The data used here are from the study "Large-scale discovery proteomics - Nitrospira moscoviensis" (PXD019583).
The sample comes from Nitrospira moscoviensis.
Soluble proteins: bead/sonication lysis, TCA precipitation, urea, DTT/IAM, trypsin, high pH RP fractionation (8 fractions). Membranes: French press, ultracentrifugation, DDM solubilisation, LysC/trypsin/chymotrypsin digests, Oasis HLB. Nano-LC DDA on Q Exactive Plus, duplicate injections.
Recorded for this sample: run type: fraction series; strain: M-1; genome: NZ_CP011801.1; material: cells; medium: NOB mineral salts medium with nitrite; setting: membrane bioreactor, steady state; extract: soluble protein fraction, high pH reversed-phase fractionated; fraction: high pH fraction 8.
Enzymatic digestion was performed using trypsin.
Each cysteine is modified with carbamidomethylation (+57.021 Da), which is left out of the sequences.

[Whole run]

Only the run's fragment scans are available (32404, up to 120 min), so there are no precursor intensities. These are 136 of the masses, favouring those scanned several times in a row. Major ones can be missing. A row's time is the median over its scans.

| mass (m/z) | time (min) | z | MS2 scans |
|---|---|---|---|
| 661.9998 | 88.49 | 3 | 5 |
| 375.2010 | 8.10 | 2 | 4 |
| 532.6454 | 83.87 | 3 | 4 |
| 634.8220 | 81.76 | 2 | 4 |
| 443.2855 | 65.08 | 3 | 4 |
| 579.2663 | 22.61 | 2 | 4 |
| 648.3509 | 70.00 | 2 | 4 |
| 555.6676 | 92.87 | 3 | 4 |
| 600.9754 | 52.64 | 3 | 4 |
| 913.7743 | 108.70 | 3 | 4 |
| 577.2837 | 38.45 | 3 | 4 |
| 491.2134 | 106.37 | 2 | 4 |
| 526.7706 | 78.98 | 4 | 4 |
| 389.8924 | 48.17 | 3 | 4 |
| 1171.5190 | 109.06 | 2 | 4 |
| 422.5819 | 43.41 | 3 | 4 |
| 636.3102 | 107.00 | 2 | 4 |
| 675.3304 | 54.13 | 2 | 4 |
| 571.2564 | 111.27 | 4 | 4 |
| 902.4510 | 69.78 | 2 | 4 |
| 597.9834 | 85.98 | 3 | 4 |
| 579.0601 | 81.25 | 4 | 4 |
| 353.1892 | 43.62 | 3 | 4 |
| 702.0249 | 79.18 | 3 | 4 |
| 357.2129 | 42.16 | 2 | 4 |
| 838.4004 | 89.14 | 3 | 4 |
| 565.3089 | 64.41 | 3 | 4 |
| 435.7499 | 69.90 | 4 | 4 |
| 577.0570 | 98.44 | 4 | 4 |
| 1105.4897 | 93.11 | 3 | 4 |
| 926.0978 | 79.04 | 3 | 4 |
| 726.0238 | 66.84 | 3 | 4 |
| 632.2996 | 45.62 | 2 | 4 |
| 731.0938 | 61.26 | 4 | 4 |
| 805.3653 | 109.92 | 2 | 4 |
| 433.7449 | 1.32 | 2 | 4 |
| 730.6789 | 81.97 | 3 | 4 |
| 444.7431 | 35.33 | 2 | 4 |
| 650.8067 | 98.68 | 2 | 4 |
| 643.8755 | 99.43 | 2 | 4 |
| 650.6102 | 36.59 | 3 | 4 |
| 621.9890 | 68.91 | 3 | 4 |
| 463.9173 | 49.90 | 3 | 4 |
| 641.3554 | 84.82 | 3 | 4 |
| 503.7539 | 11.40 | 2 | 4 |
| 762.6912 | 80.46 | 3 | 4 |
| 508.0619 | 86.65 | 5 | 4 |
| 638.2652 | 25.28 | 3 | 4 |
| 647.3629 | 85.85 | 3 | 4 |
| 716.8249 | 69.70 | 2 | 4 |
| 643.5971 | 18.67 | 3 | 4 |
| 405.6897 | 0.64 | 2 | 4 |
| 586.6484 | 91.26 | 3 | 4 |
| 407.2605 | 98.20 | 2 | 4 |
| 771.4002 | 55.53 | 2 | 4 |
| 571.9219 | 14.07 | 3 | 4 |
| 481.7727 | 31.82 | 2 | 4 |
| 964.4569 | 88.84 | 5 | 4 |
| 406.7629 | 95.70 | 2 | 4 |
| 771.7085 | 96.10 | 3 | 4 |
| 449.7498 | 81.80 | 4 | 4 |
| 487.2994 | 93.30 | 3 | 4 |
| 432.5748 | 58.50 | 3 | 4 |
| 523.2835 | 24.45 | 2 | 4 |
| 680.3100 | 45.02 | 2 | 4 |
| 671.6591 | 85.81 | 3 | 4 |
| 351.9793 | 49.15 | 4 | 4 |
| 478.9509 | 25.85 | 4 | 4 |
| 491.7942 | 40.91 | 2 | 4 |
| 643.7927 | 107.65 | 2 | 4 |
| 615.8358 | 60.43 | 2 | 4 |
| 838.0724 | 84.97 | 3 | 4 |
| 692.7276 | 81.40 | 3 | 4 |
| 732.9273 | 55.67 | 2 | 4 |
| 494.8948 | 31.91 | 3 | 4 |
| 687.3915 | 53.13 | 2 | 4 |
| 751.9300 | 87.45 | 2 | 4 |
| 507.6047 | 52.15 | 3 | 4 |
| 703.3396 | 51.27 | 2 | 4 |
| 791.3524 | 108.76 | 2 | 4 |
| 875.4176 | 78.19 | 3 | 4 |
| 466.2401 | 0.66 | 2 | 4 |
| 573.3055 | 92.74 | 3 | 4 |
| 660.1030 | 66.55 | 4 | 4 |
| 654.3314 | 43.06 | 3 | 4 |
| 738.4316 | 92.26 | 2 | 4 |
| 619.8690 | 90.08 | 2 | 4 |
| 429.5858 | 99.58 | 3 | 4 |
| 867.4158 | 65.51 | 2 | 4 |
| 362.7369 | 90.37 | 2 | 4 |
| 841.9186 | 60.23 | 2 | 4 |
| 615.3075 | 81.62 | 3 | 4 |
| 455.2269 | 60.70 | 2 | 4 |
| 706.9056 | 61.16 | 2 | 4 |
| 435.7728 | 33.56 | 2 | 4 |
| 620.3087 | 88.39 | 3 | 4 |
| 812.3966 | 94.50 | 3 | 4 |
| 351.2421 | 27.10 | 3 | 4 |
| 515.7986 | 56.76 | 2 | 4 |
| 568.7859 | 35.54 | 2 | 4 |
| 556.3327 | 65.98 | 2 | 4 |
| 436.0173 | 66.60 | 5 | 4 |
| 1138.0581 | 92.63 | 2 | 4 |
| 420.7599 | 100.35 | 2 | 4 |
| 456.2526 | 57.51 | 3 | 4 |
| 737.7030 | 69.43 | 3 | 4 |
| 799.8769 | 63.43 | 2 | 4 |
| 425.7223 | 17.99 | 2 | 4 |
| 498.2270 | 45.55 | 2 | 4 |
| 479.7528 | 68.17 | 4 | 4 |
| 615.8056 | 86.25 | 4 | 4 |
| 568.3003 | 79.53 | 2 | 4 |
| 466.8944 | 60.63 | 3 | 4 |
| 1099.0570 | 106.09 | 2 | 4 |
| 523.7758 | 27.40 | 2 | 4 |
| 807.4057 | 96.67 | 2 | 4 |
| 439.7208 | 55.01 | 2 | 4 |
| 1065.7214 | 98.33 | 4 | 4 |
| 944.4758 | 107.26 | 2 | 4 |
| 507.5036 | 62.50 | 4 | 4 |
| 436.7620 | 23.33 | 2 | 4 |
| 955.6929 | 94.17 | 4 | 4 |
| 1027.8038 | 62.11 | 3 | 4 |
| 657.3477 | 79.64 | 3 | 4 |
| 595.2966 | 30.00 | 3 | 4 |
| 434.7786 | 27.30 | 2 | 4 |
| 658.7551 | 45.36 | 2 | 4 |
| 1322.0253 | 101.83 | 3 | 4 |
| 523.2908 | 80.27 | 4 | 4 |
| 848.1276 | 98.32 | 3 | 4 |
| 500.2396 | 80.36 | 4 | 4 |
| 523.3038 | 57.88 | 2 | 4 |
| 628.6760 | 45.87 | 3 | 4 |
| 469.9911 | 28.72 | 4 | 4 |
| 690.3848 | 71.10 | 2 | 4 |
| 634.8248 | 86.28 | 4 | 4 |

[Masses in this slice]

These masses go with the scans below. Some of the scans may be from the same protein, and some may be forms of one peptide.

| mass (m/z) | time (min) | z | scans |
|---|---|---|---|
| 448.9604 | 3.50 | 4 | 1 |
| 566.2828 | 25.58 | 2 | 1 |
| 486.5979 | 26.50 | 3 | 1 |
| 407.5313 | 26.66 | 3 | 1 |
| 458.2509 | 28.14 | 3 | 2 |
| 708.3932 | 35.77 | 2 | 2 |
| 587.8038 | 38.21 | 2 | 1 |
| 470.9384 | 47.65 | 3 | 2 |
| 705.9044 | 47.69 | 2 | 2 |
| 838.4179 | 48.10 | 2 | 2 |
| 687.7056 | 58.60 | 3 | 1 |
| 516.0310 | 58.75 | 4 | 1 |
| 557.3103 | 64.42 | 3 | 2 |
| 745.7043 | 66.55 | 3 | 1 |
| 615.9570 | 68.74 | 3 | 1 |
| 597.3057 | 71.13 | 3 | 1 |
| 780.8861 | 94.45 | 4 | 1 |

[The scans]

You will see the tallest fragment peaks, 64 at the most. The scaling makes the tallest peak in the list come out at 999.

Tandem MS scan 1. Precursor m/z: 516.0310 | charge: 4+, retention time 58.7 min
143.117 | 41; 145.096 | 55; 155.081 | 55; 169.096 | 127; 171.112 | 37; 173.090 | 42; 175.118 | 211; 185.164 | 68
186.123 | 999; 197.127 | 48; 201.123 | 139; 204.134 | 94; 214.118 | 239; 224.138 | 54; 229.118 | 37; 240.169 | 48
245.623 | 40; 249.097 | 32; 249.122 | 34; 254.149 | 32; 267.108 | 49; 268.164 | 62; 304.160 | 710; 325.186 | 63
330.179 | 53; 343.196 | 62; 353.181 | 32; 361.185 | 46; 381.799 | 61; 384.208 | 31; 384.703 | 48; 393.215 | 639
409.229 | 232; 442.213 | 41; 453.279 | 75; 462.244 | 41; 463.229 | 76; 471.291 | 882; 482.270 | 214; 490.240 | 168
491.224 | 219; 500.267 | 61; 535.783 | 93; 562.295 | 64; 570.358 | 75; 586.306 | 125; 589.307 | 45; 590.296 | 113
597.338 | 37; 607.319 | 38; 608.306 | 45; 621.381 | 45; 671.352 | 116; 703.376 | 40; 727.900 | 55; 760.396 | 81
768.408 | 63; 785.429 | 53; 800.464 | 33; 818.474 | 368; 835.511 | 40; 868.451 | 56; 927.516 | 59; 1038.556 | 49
Peaks accounted for: {"y1 +R": 175.12, "y2 +E": 304.16, "y6": 785.43, "y6 2+": 393.22, "y8 2+ +VD": 500.27, "y9 2+ +A": 535.78, "y10 2+ +T": 586.31, "y12 2+ +GL": 671.35, "y13 2+ +I": 727.90, "b5": 607.32, "y6-NH3": 768.41, "y6-H2O 2+": 384.21, "y6-NH3 2+": 384.70, "y7-NH3 2+": 442.21, "b2-H2O": 224.14, "b3-H2O": 353.18, "b4-H2O": 490.24, "b4-NH3": 491.22, "b4-H2O 2+": 245.62, "b5-H2O": 589.31, "b5-NH3": 590.30, "b6-NH3": 703.38, "b7-NH3": 760.40, "a3": 343.20, "int. DPIR": 482.27}
Sequence: QLEHVIGLTAVDPIRDER - very likely, 90%
Further peaks fit a co-eluting peptide: NVFTVPGIGK (2+, m/z 516.30): y2 204.13, b2 214.12, b3 361.19, y5 471.29, y6 570.36, y8 818.47

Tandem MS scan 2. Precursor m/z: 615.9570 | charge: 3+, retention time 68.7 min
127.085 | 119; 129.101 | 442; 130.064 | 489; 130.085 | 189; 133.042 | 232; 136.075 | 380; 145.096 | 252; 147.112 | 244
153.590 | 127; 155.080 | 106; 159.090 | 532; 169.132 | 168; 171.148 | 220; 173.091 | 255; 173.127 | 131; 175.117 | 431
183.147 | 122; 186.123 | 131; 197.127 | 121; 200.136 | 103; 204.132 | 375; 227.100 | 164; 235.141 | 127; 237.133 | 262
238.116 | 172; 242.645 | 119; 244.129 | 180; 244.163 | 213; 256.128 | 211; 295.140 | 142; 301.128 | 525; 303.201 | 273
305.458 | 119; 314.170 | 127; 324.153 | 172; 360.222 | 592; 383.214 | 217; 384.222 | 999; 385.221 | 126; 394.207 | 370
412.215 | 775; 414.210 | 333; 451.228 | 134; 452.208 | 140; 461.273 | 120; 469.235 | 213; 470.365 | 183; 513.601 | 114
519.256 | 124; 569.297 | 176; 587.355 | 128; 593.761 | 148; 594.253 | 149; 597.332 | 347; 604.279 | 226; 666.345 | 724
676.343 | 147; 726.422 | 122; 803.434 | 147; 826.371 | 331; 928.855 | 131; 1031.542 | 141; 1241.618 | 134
Peaks accounted for: {"y1 +R": 175.12, "y3 +AH": 383.21, "y4 +W": 569.30, "y5 +P": 666.35, "y6 +C": 826.37, "b2 +YH": 301.13, "b3 +L": 414.21, "b5 +YV": 676.34, "Imm-C(cam)": 133.04, "Imm-Y": 136.08, "Imm-W": 159.09}
Sequence: YHLYVSWACPWAHR - near certain, 99%

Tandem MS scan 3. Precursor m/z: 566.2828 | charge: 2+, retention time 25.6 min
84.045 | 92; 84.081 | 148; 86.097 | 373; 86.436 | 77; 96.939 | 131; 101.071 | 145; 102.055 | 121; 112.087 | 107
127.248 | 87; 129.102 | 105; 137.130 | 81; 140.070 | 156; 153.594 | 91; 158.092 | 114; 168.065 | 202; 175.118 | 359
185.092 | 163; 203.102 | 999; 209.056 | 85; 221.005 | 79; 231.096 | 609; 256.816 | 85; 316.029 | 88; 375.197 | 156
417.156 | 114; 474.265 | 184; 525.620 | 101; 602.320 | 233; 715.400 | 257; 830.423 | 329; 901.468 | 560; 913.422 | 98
Peaks accounted for: {"y1 +R": 175.12, "y3 +AE": 375.20, "y4 +V": 474.27, "y5 +Q": 602.32, "y6 +I": 715.40, "y7 +D": 830.42, "y8 +A": 901.47, "b2 +TE": 231.10, "b4 +AD": 417.16, "y1-NH3": 158.09, "a2": 203.10, "Imm-E-H2O": 84.05, "Imm-L/I": 86.10, "Imm-Q": 101.07, "Imm-E": 102.06, "Imm-R-NH3": 112.09}
Sequence: TEADIQVAER - near certain, 99%

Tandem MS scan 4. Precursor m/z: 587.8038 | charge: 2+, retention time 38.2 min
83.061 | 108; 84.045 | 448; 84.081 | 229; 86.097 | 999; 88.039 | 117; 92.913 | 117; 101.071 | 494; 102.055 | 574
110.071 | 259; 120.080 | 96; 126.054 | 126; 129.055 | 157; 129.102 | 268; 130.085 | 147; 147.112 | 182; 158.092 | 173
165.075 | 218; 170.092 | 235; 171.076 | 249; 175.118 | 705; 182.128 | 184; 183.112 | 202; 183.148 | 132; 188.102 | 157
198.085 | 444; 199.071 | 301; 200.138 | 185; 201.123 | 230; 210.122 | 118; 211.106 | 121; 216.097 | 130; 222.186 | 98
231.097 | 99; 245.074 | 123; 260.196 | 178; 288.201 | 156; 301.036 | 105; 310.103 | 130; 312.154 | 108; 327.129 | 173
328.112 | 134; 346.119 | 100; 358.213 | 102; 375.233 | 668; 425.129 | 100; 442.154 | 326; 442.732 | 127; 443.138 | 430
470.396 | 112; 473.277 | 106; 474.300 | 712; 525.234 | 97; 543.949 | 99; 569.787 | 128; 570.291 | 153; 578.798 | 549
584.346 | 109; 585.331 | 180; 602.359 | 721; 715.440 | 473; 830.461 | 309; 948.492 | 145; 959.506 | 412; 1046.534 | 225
Peaks accounted for: {"y1 +R": 175.12, "y2 +L": 288.20, "y3 +S": 375.23, "y4 +V": 474.30, "y5 +Q": 602.36, "y6 +L": 715.44, "y7 +D": 830.46, "y8 +E": 959.51, "y9 +S": 1046.53, "b2 +QS": 216.10, "y1-NH3": 158.09, "y5-H2O": 584.35, "y5-NH3": 585.33, "b2-H2O": 198.09, "b2-NH3": 199.07, "b3-H2O": 327.13, "b3-NH3": 328.11, "b4-H2O": 442.15, "b4-NH3": 443.14, "a1": 101.07, "a2": 188.10, "parent-H2O 2+": 578.80, "int. SL-H2O": 183.11, "int. SL": 201.12, "int. ED": 245.07, "Imm-E-H2O": 84.05, "Imm-L/I": 86.10, "Imm-D": 88.04, "Imm-E": 102.06}
Sequence: QSEDLQVSLR - near certain, 99%

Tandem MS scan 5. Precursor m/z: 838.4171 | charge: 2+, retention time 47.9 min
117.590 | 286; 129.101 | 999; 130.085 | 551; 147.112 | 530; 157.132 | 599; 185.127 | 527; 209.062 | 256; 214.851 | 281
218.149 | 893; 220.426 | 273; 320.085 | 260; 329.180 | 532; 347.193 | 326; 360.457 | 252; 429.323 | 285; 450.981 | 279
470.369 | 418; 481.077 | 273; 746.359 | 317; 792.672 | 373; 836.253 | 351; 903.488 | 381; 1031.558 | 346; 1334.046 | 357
Peaks accounted for: {"y1 +K": 147.11, "y2 +A": 218.15, "y3 +E": 347.19, "y9": 903.49, "y10 +K": 1031.56, "y14 2+": 746.36, "b2 +AL": 185.13, "y1-H2O": 129.10, "y1-NH3": 130.09, "y3-H2O": 329.18, "a2": 157.13}
Sequence: ALTDDEKSDLGAIEAK - very likely, 90%

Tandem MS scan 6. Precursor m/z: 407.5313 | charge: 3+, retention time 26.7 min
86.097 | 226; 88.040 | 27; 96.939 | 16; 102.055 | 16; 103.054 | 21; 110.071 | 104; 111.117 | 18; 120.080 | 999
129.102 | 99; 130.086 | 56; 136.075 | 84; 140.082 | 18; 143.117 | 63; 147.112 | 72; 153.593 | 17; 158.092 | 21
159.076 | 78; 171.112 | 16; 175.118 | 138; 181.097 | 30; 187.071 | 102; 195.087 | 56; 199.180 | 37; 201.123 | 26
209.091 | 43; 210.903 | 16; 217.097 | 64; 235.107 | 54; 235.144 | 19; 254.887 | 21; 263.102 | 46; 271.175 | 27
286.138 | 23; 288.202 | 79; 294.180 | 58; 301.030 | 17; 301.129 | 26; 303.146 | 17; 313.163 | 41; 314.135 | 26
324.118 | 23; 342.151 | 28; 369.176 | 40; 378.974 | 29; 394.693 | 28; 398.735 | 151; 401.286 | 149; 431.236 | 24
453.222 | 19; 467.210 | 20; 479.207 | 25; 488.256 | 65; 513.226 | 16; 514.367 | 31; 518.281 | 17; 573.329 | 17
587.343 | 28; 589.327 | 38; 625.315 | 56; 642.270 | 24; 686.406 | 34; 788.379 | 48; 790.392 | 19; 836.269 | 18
Peaks accounted for: {"y1 +K": 147.11, "y2 +F": 294.18, "y3 +H": 431.24, "y4 +G": 488.26, "y5 +H": 625.32, "y5 2+": 313.16, "y6 +Y": 788.38, "y6 2+": 394.69, "b2 +FD": 263.10, "y1-H2O": 129.10, "y1-NH3": 130.09, "a2": 235.11, "int. AV-CO": 143.12, "int. DA-CO": 159.08, "int. AV": 171.11, "int. DA": 187.07, "int. HG": 195.09, "int. DAV": 286.14, "int. YH": 301.13, "int. GHF": 342.15, "Imm-D": 88.04, "Imm-H": 110.07, "Imm-F": 120.08, "Imm-Y": 136.08}
Sequence: FDAVYHGHFK - near certain, 99%

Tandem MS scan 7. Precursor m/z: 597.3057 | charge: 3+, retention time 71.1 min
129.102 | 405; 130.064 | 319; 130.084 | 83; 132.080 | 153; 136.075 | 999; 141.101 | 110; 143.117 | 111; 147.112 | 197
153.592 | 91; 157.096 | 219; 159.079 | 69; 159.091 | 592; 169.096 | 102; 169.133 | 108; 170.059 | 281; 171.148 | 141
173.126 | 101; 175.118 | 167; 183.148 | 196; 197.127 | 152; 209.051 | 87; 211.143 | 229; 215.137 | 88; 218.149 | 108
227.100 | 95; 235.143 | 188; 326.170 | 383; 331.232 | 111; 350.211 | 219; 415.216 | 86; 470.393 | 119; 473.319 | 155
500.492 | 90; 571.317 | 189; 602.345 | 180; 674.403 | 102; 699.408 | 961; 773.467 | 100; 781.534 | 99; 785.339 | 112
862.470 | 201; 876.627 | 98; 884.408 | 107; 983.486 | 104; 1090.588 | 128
Peaks accounted for: {"y1 +K": 147.11, "y4 +GLR": 473.32, "y6 +PE": 699.41, "y6 2+": 350.21, "y7 +Y": 862.47, "y9 +DL": 1090.59, "y10 2+ +L": 602.35, "y1-H2O": 129.10, "y1-NH3": 130.08, "int. PL-CO": 183.15, "int. PL": 211.14, "int. PE": 227.10, "int. PLD": 326.17, "Imm-Y": 136.08, "Imm-W": 159.09}
Sequence: WTDSPLDLYPEGLRK - very likely, 90%

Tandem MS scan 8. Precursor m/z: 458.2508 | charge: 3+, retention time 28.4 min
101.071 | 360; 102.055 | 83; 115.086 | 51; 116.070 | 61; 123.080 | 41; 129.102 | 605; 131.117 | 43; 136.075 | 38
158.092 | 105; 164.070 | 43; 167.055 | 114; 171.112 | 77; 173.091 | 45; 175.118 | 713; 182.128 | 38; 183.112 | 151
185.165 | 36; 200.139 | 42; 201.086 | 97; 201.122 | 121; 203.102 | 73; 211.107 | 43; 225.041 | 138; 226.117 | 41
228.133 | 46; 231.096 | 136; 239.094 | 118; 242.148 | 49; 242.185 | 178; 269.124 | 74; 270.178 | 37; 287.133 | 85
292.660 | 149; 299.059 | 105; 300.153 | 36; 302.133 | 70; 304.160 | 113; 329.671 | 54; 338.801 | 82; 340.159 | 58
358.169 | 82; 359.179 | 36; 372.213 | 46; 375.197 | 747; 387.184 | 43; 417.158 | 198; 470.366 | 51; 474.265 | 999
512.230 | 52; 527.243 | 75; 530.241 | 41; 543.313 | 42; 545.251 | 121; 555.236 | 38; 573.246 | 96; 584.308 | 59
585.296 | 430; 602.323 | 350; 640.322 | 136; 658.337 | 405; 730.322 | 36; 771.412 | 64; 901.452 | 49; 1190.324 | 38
Relative to scan 3, this peptide measures about 241.18 Da heavier. The peaks in common include scan 3's y1, y3, y4 and y5. Shifted by that mass: scan 3's b4 to 658.34 (b6 here).
Peaks accounted for: {"y1 +R": 175.12, "y2 +E": 304.16, "y3 +A": 375.20, "y4 +V": 474.27, "y5 +Q": 602.32, "b2 +IK": 242.19, "b5 +TEA": 543.31, "b6 +D": 658.34, "b6 2+": 329.67, "y1-NH3": 158.09, "y2-NH3": 287.13, "y3-NH3": 358.17, "y5-H2O": 584.31, "y5-NH3": 585.30, "y5-H2O 2+": 292.66, "b6-H2O": 640.32, "int. VA": 171.11, "int. EA-CO": 173.09, "int. QV-CO": 200.14, "int. EA": 201.09, "int. TE-CO": 203.10, "int. QV": 228.13, "int. TE": 231.10, "int. IQ": 242.15, "int. ADI": 300.15, "int. TEA": 302.13, "int. TEAD": 417.16, "Imm-Q": 101.07, "Imm-E": 102.06}
Sequence: IKTEADIQVAER - near certain, 98%

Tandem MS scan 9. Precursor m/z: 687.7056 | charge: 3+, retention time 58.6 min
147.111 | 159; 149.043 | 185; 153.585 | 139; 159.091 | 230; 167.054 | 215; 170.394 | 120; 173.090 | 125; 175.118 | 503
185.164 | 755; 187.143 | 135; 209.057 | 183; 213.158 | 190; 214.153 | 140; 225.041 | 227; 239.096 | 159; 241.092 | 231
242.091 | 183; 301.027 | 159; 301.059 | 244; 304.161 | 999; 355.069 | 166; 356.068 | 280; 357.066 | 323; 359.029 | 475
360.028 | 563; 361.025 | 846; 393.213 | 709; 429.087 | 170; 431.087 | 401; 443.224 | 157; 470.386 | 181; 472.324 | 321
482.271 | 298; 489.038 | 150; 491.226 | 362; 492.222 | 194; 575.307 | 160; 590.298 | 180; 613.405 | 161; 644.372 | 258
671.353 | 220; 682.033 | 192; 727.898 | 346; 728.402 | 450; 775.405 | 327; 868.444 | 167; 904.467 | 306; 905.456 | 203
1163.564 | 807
The same neutral mass as scan 1, at another charge and at about the same time. Shared peaks include that scan's y1, y2, y6 2+, y12 2+ and y13 2+.
Peaks accounted for: {"y1 +R": 175.12, "y2 +E": 304.16, "y6 2+": 393.21, "y12 2+": 671.35, "y13 2+ +I": 727.90, "b4-NH3": 491.23, "a2": 214.15, "parent-NH3 3+": 682.03, "int. DPIR": 482.27, "y13 2+ isotope": 728.40}
Sequence: QLEHVIGLTAVDPIRDER - very likely, 90%

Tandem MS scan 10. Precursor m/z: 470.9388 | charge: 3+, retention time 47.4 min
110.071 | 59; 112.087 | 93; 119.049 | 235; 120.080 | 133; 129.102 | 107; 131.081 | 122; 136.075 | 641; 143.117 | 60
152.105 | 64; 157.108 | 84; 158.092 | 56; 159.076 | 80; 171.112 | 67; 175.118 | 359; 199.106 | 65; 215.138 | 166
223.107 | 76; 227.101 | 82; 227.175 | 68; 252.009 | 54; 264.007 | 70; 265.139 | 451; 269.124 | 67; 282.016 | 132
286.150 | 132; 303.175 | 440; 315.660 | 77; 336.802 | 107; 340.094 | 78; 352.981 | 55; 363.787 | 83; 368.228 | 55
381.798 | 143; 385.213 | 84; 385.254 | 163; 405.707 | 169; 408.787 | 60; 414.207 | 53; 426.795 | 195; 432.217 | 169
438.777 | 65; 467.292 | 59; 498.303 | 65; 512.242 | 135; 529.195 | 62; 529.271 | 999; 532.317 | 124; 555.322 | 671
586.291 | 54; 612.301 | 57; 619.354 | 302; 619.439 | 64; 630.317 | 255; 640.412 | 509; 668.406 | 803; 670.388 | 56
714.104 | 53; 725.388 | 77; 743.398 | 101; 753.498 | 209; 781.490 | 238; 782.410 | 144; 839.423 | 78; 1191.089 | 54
Peaks accounted for: {"y1 +R": 175.12, "y2 +Q": 303.18, "y3 +E": 432.22, "y4 +P": 529.27, "y4 2+": 265.14, "y5 +T": 630.32, "y5 2+": 315.66, "y6 +L": 743.40, "b2 +RE": 286.15, "b3 +V": 385.21, "b4 +L": 498.30, "b5 +G": 555.32, "b6 +L": 668.41, "b7 +L": 781.49, "y1-H2O": 157.11, "y1-NH3": 158.09, "y3-H2O": 414.21, "y4-NH3": 512.24, "y5-H2O": 612.30, "y6-H2O": 725.39, "b2-NH3": 269.12, "a6": 640.41, "a7": 753.50, "int. LG-CO": 143.12, "int. LG": 171.11, "int. TP": 199.11, "int. LT": 215.14, "int. PE": 227.10, "int. LL": 227.18, "Imm-R-NH3": 112.09}
Sequence: REVLGLLTPEQR - near certain, 99%

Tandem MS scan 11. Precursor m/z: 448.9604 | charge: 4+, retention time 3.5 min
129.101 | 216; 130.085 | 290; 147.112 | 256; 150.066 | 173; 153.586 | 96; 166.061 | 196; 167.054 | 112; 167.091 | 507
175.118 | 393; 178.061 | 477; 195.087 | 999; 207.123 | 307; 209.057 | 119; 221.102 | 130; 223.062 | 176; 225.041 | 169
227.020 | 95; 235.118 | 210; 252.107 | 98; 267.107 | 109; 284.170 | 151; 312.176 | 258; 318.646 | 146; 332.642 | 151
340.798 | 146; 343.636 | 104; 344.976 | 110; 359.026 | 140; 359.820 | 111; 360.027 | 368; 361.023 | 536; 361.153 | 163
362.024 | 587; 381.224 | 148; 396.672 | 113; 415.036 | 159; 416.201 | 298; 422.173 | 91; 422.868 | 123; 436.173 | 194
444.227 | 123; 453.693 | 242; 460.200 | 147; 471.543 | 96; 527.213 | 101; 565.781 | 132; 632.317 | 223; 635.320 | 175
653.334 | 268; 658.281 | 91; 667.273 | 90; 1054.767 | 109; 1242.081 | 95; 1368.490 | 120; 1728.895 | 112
Peaks accounted for: {"y1 +K": 147.11, "y2 +H": 284.17, "y3 +P": 381.22, "y6 +GTN": 653.33, "y8 2+ +PH": 444.23, "y12 3+": 422.87, "b2 +GH": 195.09, "b3 +G": 252.11, "b6 +TSS": 527.21, "b7 2+ +H": 332.64, "b8 2+ +G": 361.15, "b9 2+ +A": 396.67, "b10 2+ +N": 453.69, "b15 3+": 471.54, "y1-H2O": 129.10, "y1-NH3": 130.09, "y6-H2O": 635.32, "b5-H2O": 422.17, "a2": 167.09}
Sequence: GHGTSSHGANPHGTNPHK - near certain, 99%

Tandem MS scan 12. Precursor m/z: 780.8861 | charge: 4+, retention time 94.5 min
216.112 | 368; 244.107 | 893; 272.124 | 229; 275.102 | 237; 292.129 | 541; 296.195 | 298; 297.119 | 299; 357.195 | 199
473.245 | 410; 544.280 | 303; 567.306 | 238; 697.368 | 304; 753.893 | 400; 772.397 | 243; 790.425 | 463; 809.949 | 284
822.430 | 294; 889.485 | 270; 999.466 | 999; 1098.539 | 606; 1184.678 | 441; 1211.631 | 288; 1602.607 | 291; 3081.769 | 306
Peaks accounted for: {"y7": 697.37, "y10 +GNM": 999.47, "y11 +V": 1098.54, "y12 +L": 1211.63, "b2 +GW": 244.11, "b3 +L": 357.20, "a2": 216.11}
Sequence: GWLMGQGHCVAAVDSLNLLVGNMTAAHAAR - toss-up, 60% / anything else - toss-up, 40%

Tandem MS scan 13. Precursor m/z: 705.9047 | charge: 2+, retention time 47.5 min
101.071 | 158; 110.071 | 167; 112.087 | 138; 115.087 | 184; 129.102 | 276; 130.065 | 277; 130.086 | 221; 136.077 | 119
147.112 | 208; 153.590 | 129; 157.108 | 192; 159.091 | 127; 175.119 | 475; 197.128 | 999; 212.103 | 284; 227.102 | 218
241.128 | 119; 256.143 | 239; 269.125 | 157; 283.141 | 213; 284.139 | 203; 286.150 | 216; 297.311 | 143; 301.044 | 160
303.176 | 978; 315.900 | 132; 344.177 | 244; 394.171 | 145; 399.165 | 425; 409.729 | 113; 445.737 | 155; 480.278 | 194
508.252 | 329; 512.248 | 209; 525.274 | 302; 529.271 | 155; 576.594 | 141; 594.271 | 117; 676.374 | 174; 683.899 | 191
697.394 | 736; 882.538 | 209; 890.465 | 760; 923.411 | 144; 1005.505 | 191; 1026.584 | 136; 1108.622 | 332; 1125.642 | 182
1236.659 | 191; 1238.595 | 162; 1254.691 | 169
Same neutral mass as scan 10, at another charge and at about the same time. Shared peaks include that scan's b2, y1, y2 and y4.
Peaks accounted for: {"y1 +R": 175.12, "y2 +Q": 303.18, "y4 +PE": 529.27, "y9": 1026.58, "y10 +V": 1125.64, "y11 +E": 1254.69, "b2 +RE": 286.15, "b8": 882.54, "b10 +PE": 1108.62, "y1-H2O": 157.11, "y4-NH3": 512.25, "b2-NH3": 269.13, "parent-NH3 2+": 697.39, "Imm-Q": 101.07, "Imm-R-NH3": 112.09}
Sequence: REVLGLLTPEQR - near certain, 99%

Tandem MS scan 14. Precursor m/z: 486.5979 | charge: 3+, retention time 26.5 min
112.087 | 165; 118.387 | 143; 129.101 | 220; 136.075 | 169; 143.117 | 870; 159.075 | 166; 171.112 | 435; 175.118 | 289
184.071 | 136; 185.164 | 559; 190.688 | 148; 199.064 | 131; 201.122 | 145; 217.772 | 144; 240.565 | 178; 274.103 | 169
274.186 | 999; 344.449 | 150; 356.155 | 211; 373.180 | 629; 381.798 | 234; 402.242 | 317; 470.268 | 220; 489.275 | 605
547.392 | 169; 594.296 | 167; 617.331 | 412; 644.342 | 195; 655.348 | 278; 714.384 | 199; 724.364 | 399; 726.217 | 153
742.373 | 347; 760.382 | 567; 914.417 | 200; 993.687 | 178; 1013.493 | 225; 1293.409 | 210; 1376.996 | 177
Peaks accounted for: {"y1 +R": 175.12, "y4 +GLG": 402.24, "y5 +S": 489.28, "y6 +Q": 617.33, "b4": 470.27, "b7 +AGG": 655.35, "b8 +S": 742.37, "b8-H2O": 724.36, "a8": 714.38, "Imm-R-NH3": 112.09}
Sequence: RLEAAGGSVQSGLGR - near certain, 99%

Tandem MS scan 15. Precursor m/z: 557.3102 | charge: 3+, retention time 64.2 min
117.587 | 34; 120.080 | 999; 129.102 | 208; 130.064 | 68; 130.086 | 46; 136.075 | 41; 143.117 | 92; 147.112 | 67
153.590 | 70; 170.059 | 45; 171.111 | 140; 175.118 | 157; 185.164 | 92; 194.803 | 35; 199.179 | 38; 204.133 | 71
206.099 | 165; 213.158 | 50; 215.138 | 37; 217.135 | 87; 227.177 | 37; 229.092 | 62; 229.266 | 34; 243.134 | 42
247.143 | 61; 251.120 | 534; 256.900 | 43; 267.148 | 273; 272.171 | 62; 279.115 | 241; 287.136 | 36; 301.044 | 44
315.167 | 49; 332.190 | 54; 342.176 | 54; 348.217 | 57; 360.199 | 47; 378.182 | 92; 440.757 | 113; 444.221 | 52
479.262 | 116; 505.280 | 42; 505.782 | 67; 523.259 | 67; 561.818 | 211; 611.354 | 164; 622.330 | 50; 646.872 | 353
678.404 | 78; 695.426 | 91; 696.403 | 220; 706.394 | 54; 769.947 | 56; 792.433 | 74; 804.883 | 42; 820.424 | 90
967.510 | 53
Peaks accounted for: {"y1 +R": 175.12, "y2 +P": 272.17, "y6": 695.43, "y6 2+": 348.22, "y8 2+ +AN": 440.76, "y9 2+ +E": 505.28, "y10 2+ +L": 561.82, "y11 2+ +V": 611.35, "y12 2+ +A": 646.87, "y13 2+ +V": 696.40, "y14 2+ +F": 769.95, "b2 +MF": 279.12, "b3 +V": 378.18, "y6-NH3": 678.40, "y7-NH3": 792.43, "a2": 251.12, "int. VA-CO": 143.12, "int. VA": 171.11, "int. VL-CO": 185.16, "int. VL": 213.16, "int. LE-CO": 215.14, "int. LE": 243.13, "int. FV": 247.14, "Imm-F": 120.08}
Sequence: MFVAVLEANPGLRPR - near certain, 99%

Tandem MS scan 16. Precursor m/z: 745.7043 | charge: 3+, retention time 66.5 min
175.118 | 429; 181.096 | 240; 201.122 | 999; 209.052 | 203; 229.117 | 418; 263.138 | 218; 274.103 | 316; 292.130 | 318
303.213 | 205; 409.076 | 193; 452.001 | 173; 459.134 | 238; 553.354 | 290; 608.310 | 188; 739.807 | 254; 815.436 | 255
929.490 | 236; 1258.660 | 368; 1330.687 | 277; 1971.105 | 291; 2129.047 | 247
Peaks accounted for: {"y1 +R": 175.12, "y2 +K": 303.21, "y4 +HI": 553.35, "y7 +NFD": 929.49, "b2 +DL": 229.12, "a2": 201.12, "int. TDG": 274.10, "int. YQ": 292.13}
Sequence: DLYQTDGIAETVNFDHIKR - very likely, 90%

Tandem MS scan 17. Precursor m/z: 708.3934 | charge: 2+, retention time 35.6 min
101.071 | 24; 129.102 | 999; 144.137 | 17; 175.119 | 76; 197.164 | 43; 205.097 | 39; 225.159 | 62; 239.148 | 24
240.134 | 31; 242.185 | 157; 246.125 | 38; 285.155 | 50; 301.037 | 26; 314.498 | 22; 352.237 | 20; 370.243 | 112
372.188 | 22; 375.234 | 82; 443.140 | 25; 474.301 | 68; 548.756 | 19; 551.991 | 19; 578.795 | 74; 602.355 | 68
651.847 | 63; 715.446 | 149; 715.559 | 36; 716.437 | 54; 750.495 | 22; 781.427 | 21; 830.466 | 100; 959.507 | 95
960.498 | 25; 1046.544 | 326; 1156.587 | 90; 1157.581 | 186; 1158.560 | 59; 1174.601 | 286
Against scan 4, the neutral mass is about 241.18 Da heavier. Shared peaks include that scan's y1, y3, y4, y5, y6, y7, y8 and y9.
Peaks accounted for: {"y1 +R": 175.12, "y3 +SL": 375.23, "y4 +V": 474.30, "y5 +Q": 602.36, "y6 +L": 715.45, "y7 +D": 830.47, "y8 +E": 959.51, "y9 +S": 1046.54, "y10 +Q": 1174.60, "y11 2+ +K": 651.85, "b2 +LK": 242.19, "b3 +Q": 370.24, "y10-H2O": 1156.59, "y10-NH3": 1157.58, "y10-H2O 2+": 578.80, "b2-NH3": 225.16, "b3-H2O": 352.24, "Imm-Q": 101.07}
Sequence: LKQSEDLQVSLR - near certain, 99%

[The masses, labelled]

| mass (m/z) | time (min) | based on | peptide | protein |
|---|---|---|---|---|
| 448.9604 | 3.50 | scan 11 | GHGTSSHGANPHGTNPHK | Periplasmic heavy metal sensor (A0A0K2GH25) |
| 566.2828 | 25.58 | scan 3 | TEADIQVAER | Periplasmic heavy metal sensor (A0A0K2GH25) |
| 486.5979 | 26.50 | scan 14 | RLEAAGGSVQSGLGR | D-xylulose 5-phosphate/D-fructose 6-phosphate phosphoketolase (A0A0K2GHE8) |
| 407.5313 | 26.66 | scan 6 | FDAVYHGHFK | yqjG |
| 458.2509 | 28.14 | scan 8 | IKTEADIQVAER | Periplasmic heavy metal sensor (A0A0K2GH25) |
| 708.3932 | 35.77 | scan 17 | LKQSEDLQVSLR | Periplasmic heavy metal sensor (A0A0K2GH25) |
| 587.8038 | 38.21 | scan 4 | QSEDLQVSLR | Periplasmic heavy metal sensor (A0A0K2GH25) |
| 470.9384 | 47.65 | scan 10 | REVLGLLTPEQR | Periplasmic heavy metal sensor (A0A0K2GH25) |
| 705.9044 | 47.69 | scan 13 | REVLGLLTPEQR | Periplasmic heavy metal sensor (A0A0K2GH25) |
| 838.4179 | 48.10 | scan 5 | ALTDDEKSDLGAIEAK | Periplasmic heavy metal sensor (A0A0K2GH25) |
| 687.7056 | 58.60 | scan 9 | QLEHVIGLTAVDPIRDER | yqjG |
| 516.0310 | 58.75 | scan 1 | QLEHVIGLTAVDPIRDER | yqjG |
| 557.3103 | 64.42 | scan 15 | MFVAVLEANPGLRPR | D-xylulose 5-phosphate/D-fructose 6-phosphate phosphoketolase (A0A0K2GHE8) |
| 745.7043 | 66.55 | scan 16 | DLYQTDGIAETVNFDHIKR | yqjG |
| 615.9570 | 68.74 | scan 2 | YHLYVSWACPWAHR | yqjG |
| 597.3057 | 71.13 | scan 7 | WTDSPLDLYPEGLRK | yqjG |
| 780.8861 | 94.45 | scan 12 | GWLMGQGHCVAAVDSLNLLVGNMTAAHAAR (uncertain) | D-xylulose 5-phosphate/D-fructose 6-phosphate phosphoketolase (A0A0K2GHE8), if the peptide is right |

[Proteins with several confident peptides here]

- Scans 1, 2, 6, 7, 9 and 16: 5 peptides of S-transferase (yqjG, A0A0K2GH94). These scans cover residues 43-56, 65-82, 150-164, 236-245 and 263-281 of its 314 residues.
- Scans 3, 4, 5, 8, 10, 11, 13 and 17: 7 peptides of Periplasmic heavy metal sensor (NITMOv2_3763, A0A0K2GH25). These scans cover residues 94-105, 109-136, 144-155 and 177-194 of its 210 residues.
- Scans 14 and 15: 2 peptides of D-xylulose 5-phosphate/D-fructose 6-phosphate phosphoketolase (NITMOv2_3892, A0A0K2GHE8). These scans cover residues 312-326 and 449-463 of its 822 residues. Scan 12 may belong here too.